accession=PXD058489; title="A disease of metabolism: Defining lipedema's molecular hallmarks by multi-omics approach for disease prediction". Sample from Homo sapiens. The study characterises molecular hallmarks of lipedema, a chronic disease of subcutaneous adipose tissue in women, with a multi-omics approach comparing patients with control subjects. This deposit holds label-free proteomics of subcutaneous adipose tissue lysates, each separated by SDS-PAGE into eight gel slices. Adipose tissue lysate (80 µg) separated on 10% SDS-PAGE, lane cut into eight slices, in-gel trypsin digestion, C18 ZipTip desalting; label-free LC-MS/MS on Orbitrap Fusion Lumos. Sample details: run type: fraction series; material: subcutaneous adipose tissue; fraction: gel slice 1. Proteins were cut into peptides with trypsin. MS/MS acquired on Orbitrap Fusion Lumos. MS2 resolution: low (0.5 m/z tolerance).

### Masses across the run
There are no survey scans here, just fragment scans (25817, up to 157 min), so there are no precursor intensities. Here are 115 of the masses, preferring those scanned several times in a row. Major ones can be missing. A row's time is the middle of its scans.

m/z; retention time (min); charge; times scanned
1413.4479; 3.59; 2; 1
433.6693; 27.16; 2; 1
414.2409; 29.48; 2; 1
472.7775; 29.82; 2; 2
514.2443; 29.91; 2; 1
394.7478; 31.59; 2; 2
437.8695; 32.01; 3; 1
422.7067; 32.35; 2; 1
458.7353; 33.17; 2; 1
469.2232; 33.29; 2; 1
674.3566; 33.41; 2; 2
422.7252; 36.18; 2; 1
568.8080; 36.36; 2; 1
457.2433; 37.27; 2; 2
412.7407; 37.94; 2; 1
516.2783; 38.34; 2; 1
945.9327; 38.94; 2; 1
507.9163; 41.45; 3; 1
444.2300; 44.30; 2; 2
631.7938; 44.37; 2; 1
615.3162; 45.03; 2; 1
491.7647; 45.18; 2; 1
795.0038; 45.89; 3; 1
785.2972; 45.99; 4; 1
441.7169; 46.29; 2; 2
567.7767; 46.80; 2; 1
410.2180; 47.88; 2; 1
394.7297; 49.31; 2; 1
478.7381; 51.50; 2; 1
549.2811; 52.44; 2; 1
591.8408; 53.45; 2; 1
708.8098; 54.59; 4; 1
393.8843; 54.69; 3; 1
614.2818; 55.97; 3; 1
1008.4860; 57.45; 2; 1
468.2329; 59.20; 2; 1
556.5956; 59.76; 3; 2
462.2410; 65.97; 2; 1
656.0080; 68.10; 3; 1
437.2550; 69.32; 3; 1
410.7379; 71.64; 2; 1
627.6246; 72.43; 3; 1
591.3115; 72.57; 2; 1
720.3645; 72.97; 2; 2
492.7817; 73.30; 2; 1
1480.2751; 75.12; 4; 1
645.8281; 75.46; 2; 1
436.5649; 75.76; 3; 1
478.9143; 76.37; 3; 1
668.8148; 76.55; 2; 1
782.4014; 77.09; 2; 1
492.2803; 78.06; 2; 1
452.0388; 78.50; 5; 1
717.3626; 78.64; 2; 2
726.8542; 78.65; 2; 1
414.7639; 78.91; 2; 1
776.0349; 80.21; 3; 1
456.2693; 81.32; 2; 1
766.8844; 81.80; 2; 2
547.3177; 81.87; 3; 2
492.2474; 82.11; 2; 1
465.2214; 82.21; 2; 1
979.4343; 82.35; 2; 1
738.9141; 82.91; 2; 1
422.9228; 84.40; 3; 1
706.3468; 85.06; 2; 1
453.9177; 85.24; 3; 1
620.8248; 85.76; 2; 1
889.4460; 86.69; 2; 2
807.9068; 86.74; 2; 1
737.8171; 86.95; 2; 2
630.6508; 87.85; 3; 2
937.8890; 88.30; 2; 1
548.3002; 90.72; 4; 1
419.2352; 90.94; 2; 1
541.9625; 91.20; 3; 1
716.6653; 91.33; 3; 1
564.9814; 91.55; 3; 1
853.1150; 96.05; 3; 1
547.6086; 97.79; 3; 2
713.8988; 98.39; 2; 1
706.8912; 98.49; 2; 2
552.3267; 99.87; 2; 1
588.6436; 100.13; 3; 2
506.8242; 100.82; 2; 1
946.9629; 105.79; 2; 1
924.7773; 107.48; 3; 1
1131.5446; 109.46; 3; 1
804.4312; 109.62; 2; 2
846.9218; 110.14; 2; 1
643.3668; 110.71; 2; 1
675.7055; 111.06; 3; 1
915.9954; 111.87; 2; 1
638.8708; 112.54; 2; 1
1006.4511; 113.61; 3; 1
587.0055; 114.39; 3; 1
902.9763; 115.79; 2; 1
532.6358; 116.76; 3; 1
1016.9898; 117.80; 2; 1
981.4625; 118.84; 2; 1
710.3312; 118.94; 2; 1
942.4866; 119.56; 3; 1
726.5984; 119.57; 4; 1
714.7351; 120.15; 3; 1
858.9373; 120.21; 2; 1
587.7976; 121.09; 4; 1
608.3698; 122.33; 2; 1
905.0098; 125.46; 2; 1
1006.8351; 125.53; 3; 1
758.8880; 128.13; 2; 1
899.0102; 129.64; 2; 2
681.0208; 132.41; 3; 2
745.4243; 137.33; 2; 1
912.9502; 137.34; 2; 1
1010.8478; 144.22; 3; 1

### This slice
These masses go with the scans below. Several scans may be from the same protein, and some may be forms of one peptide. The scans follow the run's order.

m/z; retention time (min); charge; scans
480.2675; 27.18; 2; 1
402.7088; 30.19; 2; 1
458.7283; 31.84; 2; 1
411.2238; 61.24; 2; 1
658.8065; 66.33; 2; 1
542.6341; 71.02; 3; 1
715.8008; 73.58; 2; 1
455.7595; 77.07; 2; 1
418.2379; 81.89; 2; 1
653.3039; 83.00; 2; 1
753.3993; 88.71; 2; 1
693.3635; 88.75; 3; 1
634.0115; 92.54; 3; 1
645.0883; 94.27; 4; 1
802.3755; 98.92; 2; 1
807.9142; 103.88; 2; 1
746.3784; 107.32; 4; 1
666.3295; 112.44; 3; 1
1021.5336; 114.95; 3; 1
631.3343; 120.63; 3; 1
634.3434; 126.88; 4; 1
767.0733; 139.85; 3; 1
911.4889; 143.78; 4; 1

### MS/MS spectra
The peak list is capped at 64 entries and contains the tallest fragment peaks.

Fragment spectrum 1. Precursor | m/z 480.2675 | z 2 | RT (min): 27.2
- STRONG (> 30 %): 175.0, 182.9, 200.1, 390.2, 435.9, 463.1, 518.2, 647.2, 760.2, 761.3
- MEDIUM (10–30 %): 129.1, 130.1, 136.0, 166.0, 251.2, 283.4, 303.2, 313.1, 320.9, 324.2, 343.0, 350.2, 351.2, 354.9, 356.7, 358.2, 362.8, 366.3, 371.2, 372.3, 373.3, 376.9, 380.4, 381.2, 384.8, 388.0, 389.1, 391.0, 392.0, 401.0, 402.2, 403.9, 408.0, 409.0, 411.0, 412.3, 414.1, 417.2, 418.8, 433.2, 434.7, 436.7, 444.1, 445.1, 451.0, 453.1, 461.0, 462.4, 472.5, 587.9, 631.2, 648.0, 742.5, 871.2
Ions assigned:
y1 175.0
y2 303.2
y3 390.2
y4 518.2
y5 647.2
y5²⁺ 324.2
y6 760.2
b2 200.1
b3 313.1
b2-NH3 182.9
y5 isotope 648.0
y6 isotope 761.3
ID: AQLEQSKR
Certainty: 0.99
Protein: Spectrin beta chain, erythrocytic (SPTB, P11277)

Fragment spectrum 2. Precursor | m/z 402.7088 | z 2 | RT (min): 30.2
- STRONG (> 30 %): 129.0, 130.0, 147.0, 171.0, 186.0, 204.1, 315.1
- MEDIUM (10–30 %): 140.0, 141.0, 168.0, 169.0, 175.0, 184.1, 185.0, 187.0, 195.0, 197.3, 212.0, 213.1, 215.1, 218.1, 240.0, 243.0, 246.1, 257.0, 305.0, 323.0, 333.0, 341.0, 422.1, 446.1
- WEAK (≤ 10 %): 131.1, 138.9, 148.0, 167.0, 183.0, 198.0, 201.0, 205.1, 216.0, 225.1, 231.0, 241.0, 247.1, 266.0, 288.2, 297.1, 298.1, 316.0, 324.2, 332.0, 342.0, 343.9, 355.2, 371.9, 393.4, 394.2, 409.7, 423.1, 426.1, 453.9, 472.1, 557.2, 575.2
Ions assigned:
y1 147.0
y2 204.1
y3 333.0
y4 446.1
y5 575.2
y5²⁺ 288.2
b4 472.1
y1-H2O 129.0
y2-H2O 186.0
b2-H2O 212.0
b3-H2O 341.0
ID: QTEIEGK
Certainty: 0.99
Protein: PALM2-AKAP2 fusion protein (PALM2AKAP2, Q9Y2D5)

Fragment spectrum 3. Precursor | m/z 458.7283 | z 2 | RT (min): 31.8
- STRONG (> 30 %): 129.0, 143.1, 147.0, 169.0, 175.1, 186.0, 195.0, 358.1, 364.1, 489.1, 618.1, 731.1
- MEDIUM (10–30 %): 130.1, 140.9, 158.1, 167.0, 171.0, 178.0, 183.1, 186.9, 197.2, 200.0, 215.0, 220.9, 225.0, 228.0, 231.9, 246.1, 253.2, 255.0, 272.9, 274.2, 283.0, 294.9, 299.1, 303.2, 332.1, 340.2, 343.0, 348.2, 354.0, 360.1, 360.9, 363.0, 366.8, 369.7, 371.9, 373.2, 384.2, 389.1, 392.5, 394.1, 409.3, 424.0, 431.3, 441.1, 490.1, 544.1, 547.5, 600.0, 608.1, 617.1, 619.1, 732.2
Ions assigned:
y1 175.1
y2 231.9
y3 360.1
y4 489.1
y5 618.1
y6 731.1
b2 186.0
b3 299.1
y2-NH3 215.0
y3-NH3 343.0
b2-NH3 169.0
a2 or y1-NH3 158.1
y5 isotope 619.1
y6 isotope 732.2
ID: GQLEEQGR
Certainty: 0.99
Protein: FYVE and coiled-coil domain-containing protein 1 (FYCO1, Q9BQS8)

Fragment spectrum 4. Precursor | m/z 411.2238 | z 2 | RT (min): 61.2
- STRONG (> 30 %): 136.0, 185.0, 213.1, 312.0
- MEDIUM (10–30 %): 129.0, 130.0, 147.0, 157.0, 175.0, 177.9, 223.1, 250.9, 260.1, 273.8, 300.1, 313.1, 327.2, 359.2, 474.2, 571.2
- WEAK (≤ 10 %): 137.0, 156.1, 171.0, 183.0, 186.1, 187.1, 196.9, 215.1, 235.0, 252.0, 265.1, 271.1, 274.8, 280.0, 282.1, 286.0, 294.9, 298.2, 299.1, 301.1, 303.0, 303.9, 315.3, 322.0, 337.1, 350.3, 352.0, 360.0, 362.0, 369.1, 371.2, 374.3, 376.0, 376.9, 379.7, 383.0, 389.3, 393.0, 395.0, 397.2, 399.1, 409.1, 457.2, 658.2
Ions assigned:
y1 147.0
y2 260.1
y3 359.2
y4 474.2
y5 571.2
b2 250.9
y1-H2O 129.0
y4-NH3 457.2
a2 223.1
y3 isotope 360.0
ID: YSPDVLK
Certainty: 0.90
Protein: Proteasome adapter and scaffold protein ECM29 (ECPAS, Q5VYK3)

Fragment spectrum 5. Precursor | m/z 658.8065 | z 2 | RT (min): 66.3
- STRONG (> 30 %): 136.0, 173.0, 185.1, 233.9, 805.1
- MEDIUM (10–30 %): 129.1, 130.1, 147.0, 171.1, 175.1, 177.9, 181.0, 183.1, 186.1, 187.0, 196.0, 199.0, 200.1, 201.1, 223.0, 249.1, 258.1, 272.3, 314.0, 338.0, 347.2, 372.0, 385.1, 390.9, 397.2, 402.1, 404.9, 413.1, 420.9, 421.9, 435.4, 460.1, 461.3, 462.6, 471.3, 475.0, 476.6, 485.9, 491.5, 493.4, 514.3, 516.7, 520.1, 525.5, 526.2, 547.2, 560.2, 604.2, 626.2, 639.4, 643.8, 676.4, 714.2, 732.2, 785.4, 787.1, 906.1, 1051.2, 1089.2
Ions assigned:
y1 147.0
y2 233.9
y3 347.2
y4 460.1
y5 547.2
y6 676.4
y7 805.1
y8²⁺ 476.6
a2 223.0
ID: YSNM(+15.99)EESLLSK
Certainty: 0.99
Protein: Phosphatidylinositol 4-kinase alpha (PI4KA, P42356)

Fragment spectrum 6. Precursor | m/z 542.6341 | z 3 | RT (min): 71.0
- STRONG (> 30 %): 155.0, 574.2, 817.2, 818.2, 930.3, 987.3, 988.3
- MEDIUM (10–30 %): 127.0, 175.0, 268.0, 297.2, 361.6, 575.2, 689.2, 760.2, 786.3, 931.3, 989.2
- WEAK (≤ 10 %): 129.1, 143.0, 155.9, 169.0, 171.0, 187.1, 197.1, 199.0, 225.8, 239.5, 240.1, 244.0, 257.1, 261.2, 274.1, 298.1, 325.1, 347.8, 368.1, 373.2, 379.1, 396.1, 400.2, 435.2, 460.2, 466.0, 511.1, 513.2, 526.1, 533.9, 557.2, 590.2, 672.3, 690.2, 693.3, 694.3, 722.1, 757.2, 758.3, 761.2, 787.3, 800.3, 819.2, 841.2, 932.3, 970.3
Ions assigned:
y1 175.0
y2 274.1
y5²⁺ 297.2
y6-H2O 672.3
ID: LHESKVLQPATM(+15.99)VR isolated at M+1
Certainty: 0.70
Alternative assignments: TPVIDADKPVSSQLR 0.05
Protein: RNA helicase Mov10l1 (MOV10L1, Q9BXT6), if the peptide is right

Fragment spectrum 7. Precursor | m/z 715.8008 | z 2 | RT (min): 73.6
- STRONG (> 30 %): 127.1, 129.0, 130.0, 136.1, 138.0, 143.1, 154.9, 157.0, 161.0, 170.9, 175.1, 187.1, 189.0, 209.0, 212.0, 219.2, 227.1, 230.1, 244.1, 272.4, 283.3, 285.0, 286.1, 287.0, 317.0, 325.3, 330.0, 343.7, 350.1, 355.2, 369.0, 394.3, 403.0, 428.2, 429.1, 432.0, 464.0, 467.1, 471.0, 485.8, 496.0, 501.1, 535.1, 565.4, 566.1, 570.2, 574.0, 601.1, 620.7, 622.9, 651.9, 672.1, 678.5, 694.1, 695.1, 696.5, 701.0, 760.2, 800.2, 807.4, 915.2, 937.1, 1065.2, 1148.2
Ions assigned:
y1 175.1
y4 566.1
y6 694.1
y7 807.4
y9 1065.2
y1-H2O 157.0
ID: AM(+15.99)M(+15.99)EEIAGFEDR
Certainty: 0.90
Protein: Nesprin-1 (SYNE1, Q8NF91)

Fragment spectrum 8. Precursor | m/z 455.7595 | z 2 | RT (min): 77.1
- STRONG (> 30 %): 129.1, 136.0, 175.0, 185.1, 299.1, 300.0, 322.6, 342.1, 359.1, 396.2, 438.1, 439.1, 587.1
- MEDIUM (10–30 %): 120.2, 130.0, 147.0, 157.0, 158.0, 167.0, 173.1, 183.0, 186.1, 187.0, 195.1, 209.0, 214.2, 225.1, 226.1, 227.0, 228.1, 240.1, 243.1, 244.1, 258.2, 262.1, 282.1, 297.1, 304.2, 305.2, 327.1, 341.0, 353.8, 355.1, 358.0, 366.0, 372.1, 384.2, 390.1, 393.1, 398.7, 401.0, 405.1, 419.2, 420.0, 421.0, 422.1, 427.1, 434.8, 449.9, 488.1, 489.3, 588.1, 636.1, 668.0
Ions assigned:
y1 175.0
y2 262.1
y3 359.1
b3 299.1
b4 396.2
b2-NH3 225.1
b3-NH3 282.1
a2 214.2
ID: QLGPGVPSR
Certainty: 0.95
Protein: Probable non-functional immunoglobulin lambda variable 11-55 (IGLV11-55, A0A075B6I3)

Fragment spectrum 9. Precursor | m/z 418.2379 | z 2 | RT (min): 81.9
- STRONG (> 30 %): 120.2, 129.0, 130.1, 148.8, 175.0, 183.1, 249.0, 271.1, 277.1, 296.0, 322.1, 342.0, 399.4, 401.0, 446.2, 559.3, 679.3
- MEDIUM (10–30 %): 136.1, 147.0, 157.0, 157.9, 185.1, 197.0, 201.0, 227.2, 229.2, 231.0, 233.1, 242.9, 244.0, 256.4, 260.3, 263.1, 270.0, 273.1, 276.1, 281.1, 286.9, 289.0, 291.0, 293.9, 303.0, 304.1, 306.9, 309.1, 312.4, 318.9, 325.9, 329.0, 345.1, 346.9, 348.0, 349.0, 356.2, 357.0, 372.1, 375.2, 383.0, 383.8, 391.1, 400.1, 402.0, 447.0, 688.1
Ions assigned: none
ID: unknown

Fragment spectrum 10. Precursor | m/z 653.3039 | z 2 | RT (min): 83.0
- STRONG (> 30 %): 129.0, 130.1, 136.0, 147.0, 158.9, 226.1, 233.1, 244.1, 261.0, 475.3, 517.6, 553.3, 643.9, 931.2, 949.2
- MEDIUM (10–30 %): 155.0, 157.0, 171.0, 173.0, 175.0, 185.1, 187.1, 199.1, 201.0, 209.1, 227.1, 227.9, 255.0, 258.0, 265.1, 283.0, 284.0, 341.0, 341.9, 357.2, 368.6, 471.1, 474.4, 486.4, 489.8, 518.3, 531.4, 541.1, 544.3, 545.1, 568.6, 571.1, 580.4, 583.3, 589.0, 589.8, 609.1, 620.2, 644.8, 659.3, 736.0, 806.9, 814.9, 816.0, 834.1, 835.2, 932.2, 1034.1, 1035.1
Ions assigned:
y1 147.0
y5 609.1
y8 949.2
y8²⁺ 475.3
b2 244.1
b3 357.2
b5 583.3
y1-H2O 129.0
b2-H2O 226.1
parent-H2O²⁺ 643.9
ID: ENLEPNAEFDK
Certainty: 0.98
Protein: Protein DBF4 homolog A (DBF4, Q9UBU7)

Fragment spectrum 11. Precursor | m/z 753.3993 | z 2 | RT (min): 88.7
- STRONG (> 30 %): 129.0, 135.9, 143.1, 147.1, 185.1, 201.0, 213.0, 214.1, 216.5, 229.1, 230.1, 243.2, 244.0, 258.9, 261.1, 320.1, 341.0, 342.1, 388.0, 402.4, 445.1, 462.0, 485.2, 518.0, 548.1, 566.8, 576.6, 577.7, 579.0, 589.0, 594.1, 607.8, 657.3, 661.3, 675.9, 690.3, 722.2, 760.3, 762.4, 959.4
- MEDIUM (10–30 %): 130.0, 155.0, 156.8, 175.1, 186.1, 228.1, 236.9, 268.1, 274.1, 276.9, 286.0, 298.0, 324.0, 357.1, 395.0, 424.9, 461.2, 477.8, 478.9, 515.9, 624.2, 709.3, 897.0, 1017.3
Ions assigned:
y1 147.1
y2 261.1
y4 461.2
y5 548.1
y6 661.3
y7 760.3
y9 1017.3
b2 213.0
b3 342.1
y1-H2O 129.0
y3-NH3 357.1
b3-H2O 324.0
a2 185.1
ID: LVEM(+15.99)EQVLSSLNK
Certainty: 0.99
Protein: ABC-type organic anion transporter ABCA8 (ABCA8, O94911)

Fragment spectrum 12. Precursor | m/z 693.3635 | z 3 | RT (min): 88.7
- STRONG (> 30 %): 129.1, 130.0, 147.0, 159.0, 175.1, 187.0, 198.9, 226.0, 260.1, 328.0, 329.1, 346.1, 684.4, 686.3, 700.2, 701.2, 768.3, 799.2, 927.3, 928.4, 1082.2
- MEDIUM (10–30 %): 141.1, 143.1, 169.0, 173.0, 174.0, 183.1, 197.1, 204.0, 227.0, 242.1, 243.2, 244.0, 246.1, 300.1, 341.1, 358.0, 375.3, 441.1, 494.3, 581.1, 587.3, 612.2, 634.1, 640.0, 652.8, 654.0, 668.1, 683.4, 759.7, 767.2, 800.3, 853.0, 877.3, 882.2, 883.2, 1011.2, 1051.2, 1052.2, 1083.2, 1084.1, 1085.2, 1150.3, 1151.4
Ions assigned: none
ID: not identified

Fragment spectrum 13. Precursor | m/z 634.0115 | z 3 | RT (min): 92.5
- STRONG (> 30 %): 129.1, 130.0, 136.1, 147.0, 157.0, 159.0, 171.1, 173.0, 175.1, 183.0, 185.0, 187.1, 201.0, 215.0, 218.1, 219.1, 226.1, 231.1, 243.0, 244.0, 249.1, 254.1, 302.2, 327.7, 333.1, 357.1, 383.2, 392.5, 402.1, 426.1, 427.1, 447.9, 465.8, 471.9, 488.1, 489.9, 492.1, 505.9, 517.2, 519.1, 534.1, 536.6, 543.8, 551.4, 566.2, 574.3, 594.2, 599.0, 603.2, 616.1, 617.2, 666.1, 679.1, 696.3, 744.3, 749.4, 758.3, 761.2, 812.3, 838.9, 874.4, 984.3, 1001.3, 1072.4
Ions assigned:
y1 147.0
y3 333.1
y8 758.3
y15²⁺ 696.3
b2 187.1
b7 566.2
b11²⁺ 465.8
a2 159.0
ID: GEAGPPGPPGIVIGTGPLGEK
Certainty: 0.85
Protein: Collagen alpha-1(IV) chain (COL4A1, P02462)

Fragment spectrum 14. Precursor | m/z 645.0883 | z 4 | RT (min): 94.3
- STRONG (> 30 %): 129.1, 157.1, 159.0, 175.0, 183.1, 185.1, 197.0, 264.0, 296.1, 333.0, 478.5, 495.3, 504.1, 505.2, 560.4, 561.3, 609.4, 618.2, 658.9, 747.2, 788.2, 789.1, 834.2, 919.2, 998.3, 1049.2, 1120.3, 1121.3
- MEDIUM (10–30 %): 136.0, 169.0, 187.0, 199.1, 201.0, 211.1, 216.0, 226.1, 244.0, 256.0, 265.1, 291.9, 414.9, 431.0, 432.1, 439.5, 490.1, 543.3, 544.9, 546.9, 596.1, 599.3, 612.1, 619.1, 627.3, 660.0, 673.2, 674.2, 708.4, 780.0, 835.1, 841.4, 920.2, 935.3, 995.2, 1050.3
Ions assigned: none
ID: no confident match

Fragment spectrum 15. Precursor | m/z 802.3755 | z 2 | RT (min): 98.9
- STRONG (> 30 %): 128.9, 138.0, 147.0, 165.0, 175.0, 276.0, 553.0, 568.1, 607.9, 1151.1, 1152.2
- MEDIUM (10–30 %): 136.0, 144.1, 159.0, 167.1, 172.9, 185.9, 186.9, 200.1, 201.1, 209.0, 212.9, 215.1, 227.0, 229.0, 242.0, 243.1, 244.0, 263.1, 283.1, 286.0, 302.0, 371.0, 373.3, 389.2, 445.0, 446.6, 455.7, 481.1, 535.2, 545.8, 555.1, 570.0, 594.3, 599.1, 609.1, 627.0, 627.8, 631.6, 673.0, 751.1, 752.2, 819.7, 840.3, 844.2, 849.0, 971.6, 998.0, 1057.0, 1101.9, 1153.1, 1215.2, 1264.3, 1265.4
Ions assigned:
y1 175.0
y4 553.0
y10 1215.2
b2 276.0
b3 389.2
y4-H2O 535.2
b3-H2O 371.0
imm Y 136.0
ID: FQLSAEIM(+15.99)DYQSR
Certainty: 0.90
Protein: FYVE and coiled-coil domain-containing protein 1 (FYCO1, Q9BQS8)

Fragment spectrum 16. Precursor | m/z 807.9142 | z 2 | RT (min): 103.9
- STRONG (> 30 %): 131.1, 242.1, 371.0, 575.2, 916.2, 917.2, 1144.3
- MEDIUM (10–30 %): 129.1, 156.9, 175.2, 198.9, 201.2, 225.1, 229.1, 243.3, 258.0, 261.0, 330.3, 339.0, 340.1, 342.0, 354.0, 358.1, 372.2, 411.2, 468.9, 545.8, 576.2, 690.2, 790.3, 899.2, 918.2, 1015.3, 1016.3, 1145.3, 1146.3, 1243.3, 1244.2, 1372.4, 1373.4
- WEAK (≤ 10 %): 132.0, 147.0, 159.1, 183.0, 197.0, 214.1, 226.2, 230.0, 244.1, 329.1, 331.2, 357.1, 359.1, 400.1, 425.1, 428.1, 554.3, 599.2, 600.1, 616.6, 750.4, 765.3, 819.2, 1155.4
Ions assigned:
y4 428.1
y5 575.2
y6 690.2
y7 819.2
y8 916.2
y9 1015.3
y10 1144.3
y12 1372.4
b2 242.1
b5 599.2
y1-H2O 156.9
y8-NH3 899.2
b2-NH3 225.1
a2 214.1
b3-NH3 or y3-NH3 354.0
y3 or b3 371.0
b11 or y11 1243.3
y5 isotope 576.2
y8 isotope 917.2
y10 isotope 1145.3
y12 isotope 1373.4
ID: LQEVEVPEDFGPVR isolated at M+1
Certainty: 0.90
Protein: Echinoderm microtubule-associated protein-like 2 (EML2, O95834)

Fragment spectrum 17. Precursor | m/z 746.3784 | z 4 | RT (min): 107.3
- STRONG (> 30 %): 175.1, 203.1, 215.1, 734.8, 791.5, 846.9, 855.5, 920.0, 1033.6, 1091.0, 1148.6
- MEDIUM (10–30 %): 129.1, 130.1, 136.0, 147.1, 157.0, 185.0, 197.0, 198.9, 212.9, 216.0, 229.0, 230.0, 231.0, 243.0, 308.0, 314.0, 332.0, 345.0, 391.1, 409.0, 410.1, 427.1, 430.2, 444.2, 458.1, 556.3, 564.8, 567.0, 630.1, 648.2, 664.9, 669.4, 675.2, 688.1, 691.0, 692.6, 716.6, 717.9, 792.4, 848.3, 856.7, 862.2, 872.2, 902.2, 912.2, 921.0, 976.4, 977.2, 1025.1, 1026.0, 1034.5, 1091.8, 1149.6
Ions assigned:
y1 175.1
y3 444.2
y12²⁺ 734.8
y13²⁺ 791.5
y14²⁺ 855.5
y15²⁺ 920.0
y17²⁺ 1033.6
y18²⁺ 1091.0
y19²⁺ 1148.6
y21³⁺ 846.9
b2 243.0
b6-H2O 669.4
a2 215.1
y4-NH3 or b5-H2O 556.3
imm Y 136.0
ID: ELTTEIDN(+0.98)NIEQISSYKSEITELRR
Certainty: 0.70
Alternative assignments: ELTTEIDNN(+0.98)IEQISSYKSEITELRR 0.20
Protein: Keratin, type I cytoskeletal 10 (KRT10, P13645) (or a close relative), a common contaminant

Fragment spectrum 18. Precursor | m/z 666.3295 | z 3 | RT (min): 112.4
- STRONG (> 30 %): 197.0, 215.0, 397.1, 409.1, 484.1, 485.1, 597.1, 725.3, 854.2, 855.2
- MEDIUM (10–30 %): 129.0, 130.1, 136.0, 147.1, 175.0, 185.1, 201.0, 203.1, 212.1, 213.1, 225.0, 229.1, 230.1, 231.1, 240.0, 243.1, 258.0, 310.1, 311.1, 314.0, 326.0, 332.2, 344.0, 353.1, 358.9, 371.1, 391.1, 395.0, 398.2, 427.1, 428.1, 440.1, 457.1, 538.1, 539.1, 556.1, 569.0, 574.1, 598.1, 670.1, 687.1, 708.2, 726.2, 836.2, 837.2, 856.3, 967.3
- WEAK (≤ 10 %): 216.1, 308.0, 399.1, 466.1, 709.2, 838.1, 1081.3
Ions assigned:
y1 147.1
y2 310.1
y3 397.1
y4 484.1
y5 597.1
y6 725.3
y7 854.2
b2 243.1
b3 344.0
b5 574.1
y1-H2O 129.0
y4-H2O 466.1
y6-NH3 708.2
b2-H2O 225.0
b4-H2O 427.1
b5-H2O 556.1
a2 215.0
imm Y 136.0
y3 isotope 398.2
y4 isotope 485.1
y6-NH3 isotope 709.2
y6 isotope 726.2
y7 isotope 855.2
ID: ELTTEIDNNIEQISSYK
Certainty: 0.99
Protein: Keratin, type I cytoskeletal 10 (KRT10, P13645) (or a close relative), a common contaminant

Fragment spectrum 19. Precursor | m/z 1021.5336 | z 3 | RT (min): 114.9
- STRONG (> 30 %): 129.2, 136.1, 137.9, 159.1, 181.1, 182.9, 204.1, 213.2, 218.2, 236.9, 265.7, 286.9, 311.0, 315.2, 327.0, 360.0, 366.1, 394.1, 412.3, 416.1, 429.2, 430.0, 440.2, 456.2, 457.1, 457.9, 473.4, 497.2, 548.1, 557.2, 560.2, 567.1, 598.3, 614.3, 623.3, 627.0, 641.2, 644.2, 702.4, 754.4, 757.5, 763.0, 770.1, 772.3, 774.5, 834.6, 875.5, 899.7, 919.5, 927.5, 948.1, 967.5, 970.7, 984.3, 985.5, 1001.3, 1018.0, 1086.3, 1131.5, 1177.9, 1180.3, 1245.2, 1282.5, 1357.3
Ions assigned:
y2 218.2
y3 315.2
y4 429.2
y6 644.2
y7 757.5
y9 927.5
y10 984.3
b11 1131.5
b16²⁺ 875.5
a2 159.1
imm Y 136.1
ID: EGVIDRDTASSILTYQVQTGGIIQSNPAK isolated at M+1
Certainty: 0.90
Protein: Dystonin (DST, Q03001)

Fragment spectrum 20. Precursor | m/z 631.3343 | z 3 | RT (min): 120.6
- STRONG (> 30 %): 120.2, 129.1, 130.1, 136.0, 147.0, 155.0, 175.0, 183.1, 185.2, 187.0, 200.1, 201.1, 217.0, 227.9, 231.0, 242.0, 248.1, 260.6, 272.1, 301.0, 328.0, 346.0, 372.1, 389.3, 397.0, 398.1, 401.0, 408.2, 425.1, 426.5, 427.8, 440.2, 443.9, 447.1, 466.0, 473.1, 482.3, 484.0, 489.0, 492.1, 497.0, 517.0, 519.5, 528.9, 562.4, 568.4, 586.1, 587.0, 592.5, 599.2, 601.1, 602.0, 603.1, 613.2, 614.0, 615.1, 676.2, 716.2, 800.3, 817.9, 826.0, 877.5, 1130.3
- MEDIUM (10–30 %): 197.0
Ions assigned:
y1 147.0
y3 372.1
b8²⁺ 401.0
imm Y 136.0
ID: LHGQLGHGDKASYRQPK
Certainty: 0.50
Alternative assignments: NIQEYLSILTDPDGKGK isolated at M+1 0.25
Protein: Serine/threonine-protein kinase Nek9 (NEK9, Q8TD19), if the peptide is right

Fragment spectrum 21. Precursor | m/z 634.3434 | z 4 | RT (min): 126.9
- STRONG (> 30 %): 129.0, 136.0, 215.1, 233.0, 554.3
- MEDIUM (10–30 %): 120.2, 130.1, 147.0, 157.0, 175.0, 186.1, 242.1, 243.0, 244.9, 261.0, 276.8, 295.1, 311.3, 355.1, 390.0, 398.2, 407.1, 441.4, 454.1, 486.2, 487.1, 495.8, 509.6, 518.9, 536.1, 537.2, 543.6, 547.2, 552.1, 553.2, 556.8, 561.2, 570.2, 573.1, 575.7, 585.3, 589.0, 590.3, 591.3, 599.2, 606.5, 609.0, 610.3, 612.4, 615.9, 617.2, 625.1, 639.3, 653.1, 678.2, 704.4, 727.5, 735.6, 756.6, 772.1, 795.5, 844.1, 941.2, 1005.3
Ions assigned:
y1 175.0
y6 590.3
y14²⁺ 653.1
b2 242.1
b5 612.4
y4-H2O 398.2
y5-NH3 486.2
imm F 120.2
ID: QIELQFTIGEAITSAAIGTSSVAAR
Certainty: 0.45
Alternative assignments: FLEIGKFDLSQNHPLGM(+15.99)AIFLK 0.25
Protein: Proteasome adapter and scaffold protein ECM29 (ECPAS, Q5VYK3), if the peptide is right

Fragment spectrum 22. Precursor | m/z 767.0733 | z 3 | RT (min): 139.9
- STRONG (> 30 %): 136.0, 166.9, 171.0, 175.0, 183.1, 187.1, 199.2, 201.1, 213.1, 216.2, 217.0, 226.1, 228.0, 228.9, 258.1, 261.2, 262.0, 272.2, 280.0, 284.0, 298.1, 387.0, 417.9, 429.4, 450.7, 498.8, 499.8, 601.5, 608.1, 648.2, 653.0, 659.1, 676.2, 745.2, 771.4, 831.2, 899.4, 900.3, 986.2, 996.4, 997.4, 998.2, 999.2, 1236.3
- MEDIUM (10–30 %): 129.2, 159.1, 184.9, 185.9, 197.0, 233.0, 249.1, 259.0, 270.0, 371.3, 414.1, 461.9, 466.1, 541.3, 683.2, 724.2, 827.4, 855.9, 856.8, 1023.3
Ions assigned:
y1 175.0
y4 461.9
y8 899.4
y9 996.4
b2 262.0
b6 676.2
y2-H2O 270.0
y9 isotope 997.4
ID: NM(+15.99)VSDLLTDPSLPPQVISSLR isolated at M+1
Certainty: 0.70
Protein: cGMP-inhibited 3',5'-cyclic phosphodiesterase 3B (PDE3B, Q13370), if the peptide is right

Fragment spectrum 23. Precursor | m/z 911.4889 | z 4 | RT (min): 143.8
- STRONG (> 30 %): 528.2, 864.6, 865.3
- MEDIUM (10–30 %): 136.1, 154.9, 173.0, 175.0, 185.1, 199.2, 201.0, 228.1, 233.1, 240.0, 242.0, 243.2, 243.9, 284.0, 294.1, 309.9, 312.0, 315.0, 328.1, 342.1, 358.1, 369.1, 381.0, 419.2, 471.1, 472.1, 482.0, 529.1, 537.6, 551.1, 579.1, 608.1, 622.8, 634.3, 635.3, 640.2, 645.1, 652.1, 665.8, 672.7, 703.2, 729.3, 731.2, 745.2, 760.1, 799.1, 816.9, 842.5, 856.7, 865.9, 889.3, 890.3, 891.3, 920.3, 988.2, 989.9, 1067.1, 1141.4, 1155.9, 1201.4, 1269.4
Ions assigned:
y1 175.0
y4 471.1
y5 528.2
y10 1141.4
y12 1269.4
y12²⁺ 635.3
y16²⁺ 865.3
y21²⁺ 1155.9
y2-H2O 228.1
imm Y 136.1
y5 isotope 529.1
ID: VSGPYFPTLLGLSLQVLEPPQHGALQKEDGPQAR
Certainty: 0.90
Protein: Chondroitin sulfate proteoglycan 4 (CSPG4, Q6UVK1)

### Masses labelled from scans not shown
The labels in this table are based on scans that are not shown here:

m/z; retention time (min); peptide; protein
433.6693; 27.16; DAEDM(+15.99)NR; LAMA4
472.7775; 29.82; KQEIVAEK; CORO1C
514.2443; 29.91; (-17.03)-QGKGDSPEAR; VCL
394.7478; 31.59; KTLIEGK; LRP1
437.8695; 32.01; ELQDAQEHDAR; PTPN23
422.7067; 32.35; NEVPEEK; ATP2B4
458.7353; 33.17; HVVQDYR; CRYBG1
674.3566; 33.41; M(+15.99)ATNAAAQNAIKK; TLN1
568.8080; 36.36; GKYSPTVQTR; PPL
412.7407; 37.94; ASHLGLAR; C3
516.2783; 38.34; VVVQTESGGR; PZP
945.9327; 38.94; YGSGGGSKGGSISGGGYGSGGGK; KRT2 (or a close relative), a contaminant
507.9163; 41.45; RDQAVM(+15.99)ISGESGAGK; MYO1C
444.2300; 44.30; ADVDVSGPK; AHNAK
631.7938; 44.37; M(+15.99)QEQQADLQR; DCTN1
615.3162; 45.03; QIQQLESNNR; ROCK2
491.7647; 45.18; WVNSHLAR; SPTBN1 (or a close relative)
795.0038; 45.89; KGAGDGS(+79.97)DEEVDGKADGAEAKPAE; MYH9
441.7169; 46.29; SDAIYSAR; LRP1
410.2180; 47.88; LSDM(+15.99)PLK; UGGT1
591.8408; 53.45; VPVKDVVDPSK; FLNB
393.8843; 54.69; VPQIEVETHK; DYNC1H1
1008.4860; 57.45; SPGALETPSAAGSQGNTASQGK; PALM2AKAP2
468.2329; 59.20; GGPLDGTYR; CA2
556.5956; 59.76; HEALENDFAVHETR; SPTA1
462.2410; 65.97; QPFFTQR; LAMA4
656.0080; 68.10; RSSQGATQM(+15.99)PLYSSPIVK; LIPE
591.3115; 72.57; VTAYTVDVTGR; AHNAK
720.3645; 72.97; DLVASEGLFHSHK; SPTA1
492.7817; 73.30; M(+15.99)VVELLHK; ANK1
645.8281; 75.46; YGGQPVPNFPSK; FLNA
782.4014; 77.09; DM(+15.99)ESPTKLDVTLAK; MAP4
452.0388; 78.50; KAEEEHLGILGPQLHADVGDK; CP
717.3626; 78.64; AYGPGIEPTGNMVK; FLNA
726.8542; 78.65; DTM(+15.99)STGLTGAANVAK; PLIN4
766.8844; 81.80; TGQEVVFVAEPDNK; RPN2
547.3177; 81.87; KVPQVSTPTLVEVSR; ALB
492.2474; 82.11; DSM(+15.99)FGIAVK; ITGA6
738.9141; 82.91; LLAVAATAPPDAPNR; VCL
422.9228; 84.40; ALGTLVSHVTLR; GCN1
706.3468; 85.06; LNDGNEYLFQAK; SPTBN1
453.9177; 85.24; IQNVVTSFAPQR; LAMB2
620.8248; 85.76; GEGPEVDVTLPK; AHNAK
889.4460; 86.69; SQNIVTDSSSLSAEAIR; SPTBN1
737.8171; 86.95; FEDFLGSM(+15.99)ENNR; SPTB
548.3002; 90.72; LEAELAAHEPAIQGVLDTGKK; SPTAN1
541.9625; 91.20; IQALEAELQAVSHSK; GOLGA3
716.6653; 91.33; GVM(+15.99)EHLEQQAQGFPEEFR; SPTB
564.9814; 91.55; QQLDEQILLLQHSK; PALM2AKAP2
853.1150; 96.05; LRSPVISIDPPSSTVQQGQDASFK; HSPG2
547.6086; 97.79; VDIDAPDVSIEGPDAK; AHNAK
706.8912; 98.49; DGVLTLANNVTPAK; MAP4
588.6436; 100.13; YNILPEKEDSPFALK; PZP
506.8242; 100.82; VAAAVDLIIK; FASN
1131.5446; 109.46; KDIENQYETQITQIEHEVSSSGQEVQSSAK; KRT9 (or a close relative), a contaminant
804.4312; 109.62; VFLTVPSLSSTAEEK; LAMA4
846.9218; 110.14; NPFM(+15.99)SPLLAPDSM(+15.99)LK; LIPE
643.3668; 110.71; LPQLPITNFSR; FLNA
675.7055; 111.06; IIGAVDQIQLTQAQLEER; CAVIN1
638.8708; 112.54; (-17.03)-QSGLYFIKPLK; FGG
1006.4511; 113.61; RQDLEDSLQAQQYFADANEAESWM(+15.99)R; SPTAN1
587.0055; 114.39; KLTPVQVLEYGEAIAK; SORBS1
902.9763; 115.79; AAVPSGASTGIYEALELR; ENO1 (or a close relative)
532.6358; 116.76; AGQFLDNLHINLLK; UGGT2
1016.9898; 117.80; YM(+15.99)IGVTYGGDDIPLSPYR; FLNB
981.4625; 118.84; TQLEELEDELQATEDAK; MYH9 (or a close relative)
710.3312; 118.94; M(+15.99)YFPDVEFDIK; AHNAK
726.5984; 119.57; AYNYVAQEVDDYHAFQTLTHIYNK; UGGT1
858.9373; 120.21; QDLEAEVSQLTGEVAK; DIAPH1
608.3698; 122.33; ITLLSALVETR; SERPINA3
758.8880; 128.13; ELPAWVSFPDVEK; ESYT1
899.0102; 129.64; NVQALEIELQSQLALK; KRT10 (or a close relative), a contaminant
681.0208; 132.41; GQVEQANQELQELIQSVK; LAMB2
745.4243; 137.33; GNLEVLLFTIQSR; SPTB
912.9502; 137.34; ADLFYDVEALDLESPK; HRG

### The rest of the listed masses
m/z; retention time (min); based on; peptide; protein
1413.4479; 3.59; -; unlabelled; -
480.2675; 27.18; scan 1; AQLEQSKR; SPTB
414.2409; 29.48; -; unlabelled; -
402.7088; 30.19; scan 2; QTEIEGK; PALM2AKAP2
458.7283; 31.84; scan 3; GQLEEQGR; FYCO1
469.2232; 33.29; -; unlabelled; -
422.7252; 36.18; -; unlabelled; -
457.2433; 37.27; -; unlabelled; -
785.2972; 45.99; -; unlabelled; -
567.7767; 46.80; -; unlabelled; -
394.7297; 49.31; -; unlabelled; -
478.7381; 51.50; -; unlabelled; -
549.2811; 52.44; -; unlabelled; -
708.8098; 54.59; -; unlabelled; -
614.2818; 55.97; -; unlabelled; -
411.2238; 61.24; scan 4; YSPDVLK; ECPAS
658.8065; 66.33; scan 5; YSNM(+15.99)EESLLSK; PI4KA
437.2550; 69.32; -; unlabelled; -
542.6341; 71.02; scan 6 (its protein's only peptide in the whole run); LHESKVLQPATM(+15.99)VR isolated at M+1 (uncertain); MOV10L1, if the peptide is right (rests on one peptide)
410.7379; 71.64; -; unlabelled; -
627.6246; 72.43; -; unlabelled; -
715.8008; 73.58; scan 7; AM(+15.99)M(+15.99)EEIAGFEDR; SYNE1
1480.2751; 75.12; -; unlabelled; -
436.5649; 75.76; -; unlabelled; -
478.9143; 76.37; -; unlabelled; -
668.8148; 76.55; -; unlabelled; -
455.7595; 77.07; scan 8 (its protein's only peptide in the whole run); QLGPGVPSR; IGLV11-55 (rests on one peptide)
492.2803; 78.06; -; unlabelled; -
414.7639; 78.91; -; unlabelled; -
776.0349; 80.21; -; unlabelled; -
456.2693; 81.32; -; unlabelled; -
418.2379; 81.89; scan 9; unlabelled; -
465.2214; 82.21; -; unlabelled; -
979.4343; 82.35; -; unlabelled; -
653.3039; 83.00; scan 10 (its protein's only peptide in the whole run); ENLEPNAEFDK; DBF4 (rests on one peptide)
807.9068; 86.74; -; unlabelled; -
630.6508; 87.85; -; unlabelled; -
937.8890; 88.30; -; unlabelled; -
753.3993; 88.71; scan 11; LVEM(+15.99)EQVLSSLNK; ABCA8
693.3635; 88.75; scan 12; unlabelled; -
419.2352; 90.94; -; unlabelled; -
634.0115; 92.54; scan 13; GEAGPPGPPGIVIGTGPLGEK; COL4A1
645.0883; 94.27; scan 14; unlabelled; -
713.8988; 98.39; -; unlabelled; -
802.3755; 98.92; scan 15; FQLSAEIM(+15.99)DYQSR; FYCO1
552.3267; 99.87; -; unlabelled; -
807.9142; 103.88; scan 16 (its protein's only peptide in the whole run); LQEVEVPEDFGPVR isolated at M+1; EML2 (rests on one peptide)
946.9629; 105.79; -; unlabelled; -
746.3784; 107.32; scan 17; ELTTEIDN(+0.98)NIEQISSYKSEITELRR (site uncertain); KRT10 (or a close relative), a contaminant
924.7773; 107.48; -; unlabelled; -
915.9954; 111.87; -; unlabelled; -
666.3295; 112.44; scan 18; ELTTEIDNNIEQISSYK; KRT10 (or a close relative), a contaminant
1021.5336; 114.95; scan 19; EGVIDRDTASSILTYQVQTGGIIQSNPAK isolated at M+1; DST
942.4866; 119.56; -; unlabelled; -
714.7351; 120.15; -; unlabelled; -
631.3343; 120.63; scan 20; LHGQLGHGDKASYRQPK (uncertain); NEK9, if the peptide is right
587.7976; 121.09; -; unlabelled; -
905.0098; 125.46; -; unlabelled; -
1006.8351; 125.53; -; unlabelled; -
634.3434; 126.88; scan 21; QIELQFTIGEAITSAAIGTSSVAAR (only a guess); ECPAS, if the peptide is right
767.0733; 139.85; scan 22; NM(+15.99)VSDLLTDPSLPPQVISSLR isolated at M+1 (uncertain); PDE3B, if the peptide is right
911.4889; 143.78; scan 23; VSGPYFPTLLGLSLQVLEPPQHGALQKEDGPQAR; CSPG4
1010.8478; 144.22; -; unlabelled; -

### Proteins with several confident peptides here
- Scans 3 and 15: 2 peptides of FYVE and coiled-coil domain-containing protein 1 (FYCO1, Q9BQS8). These scans cover residues 1005-1017 and 1030-1037 of its 1478 residues.
- Scans 17 and 18: 2 peptides of Keratin, type I cytoskeletal 10 (KRT10, P13645), a common contaminant. These scans cover residues 346-370 of its 584 residues.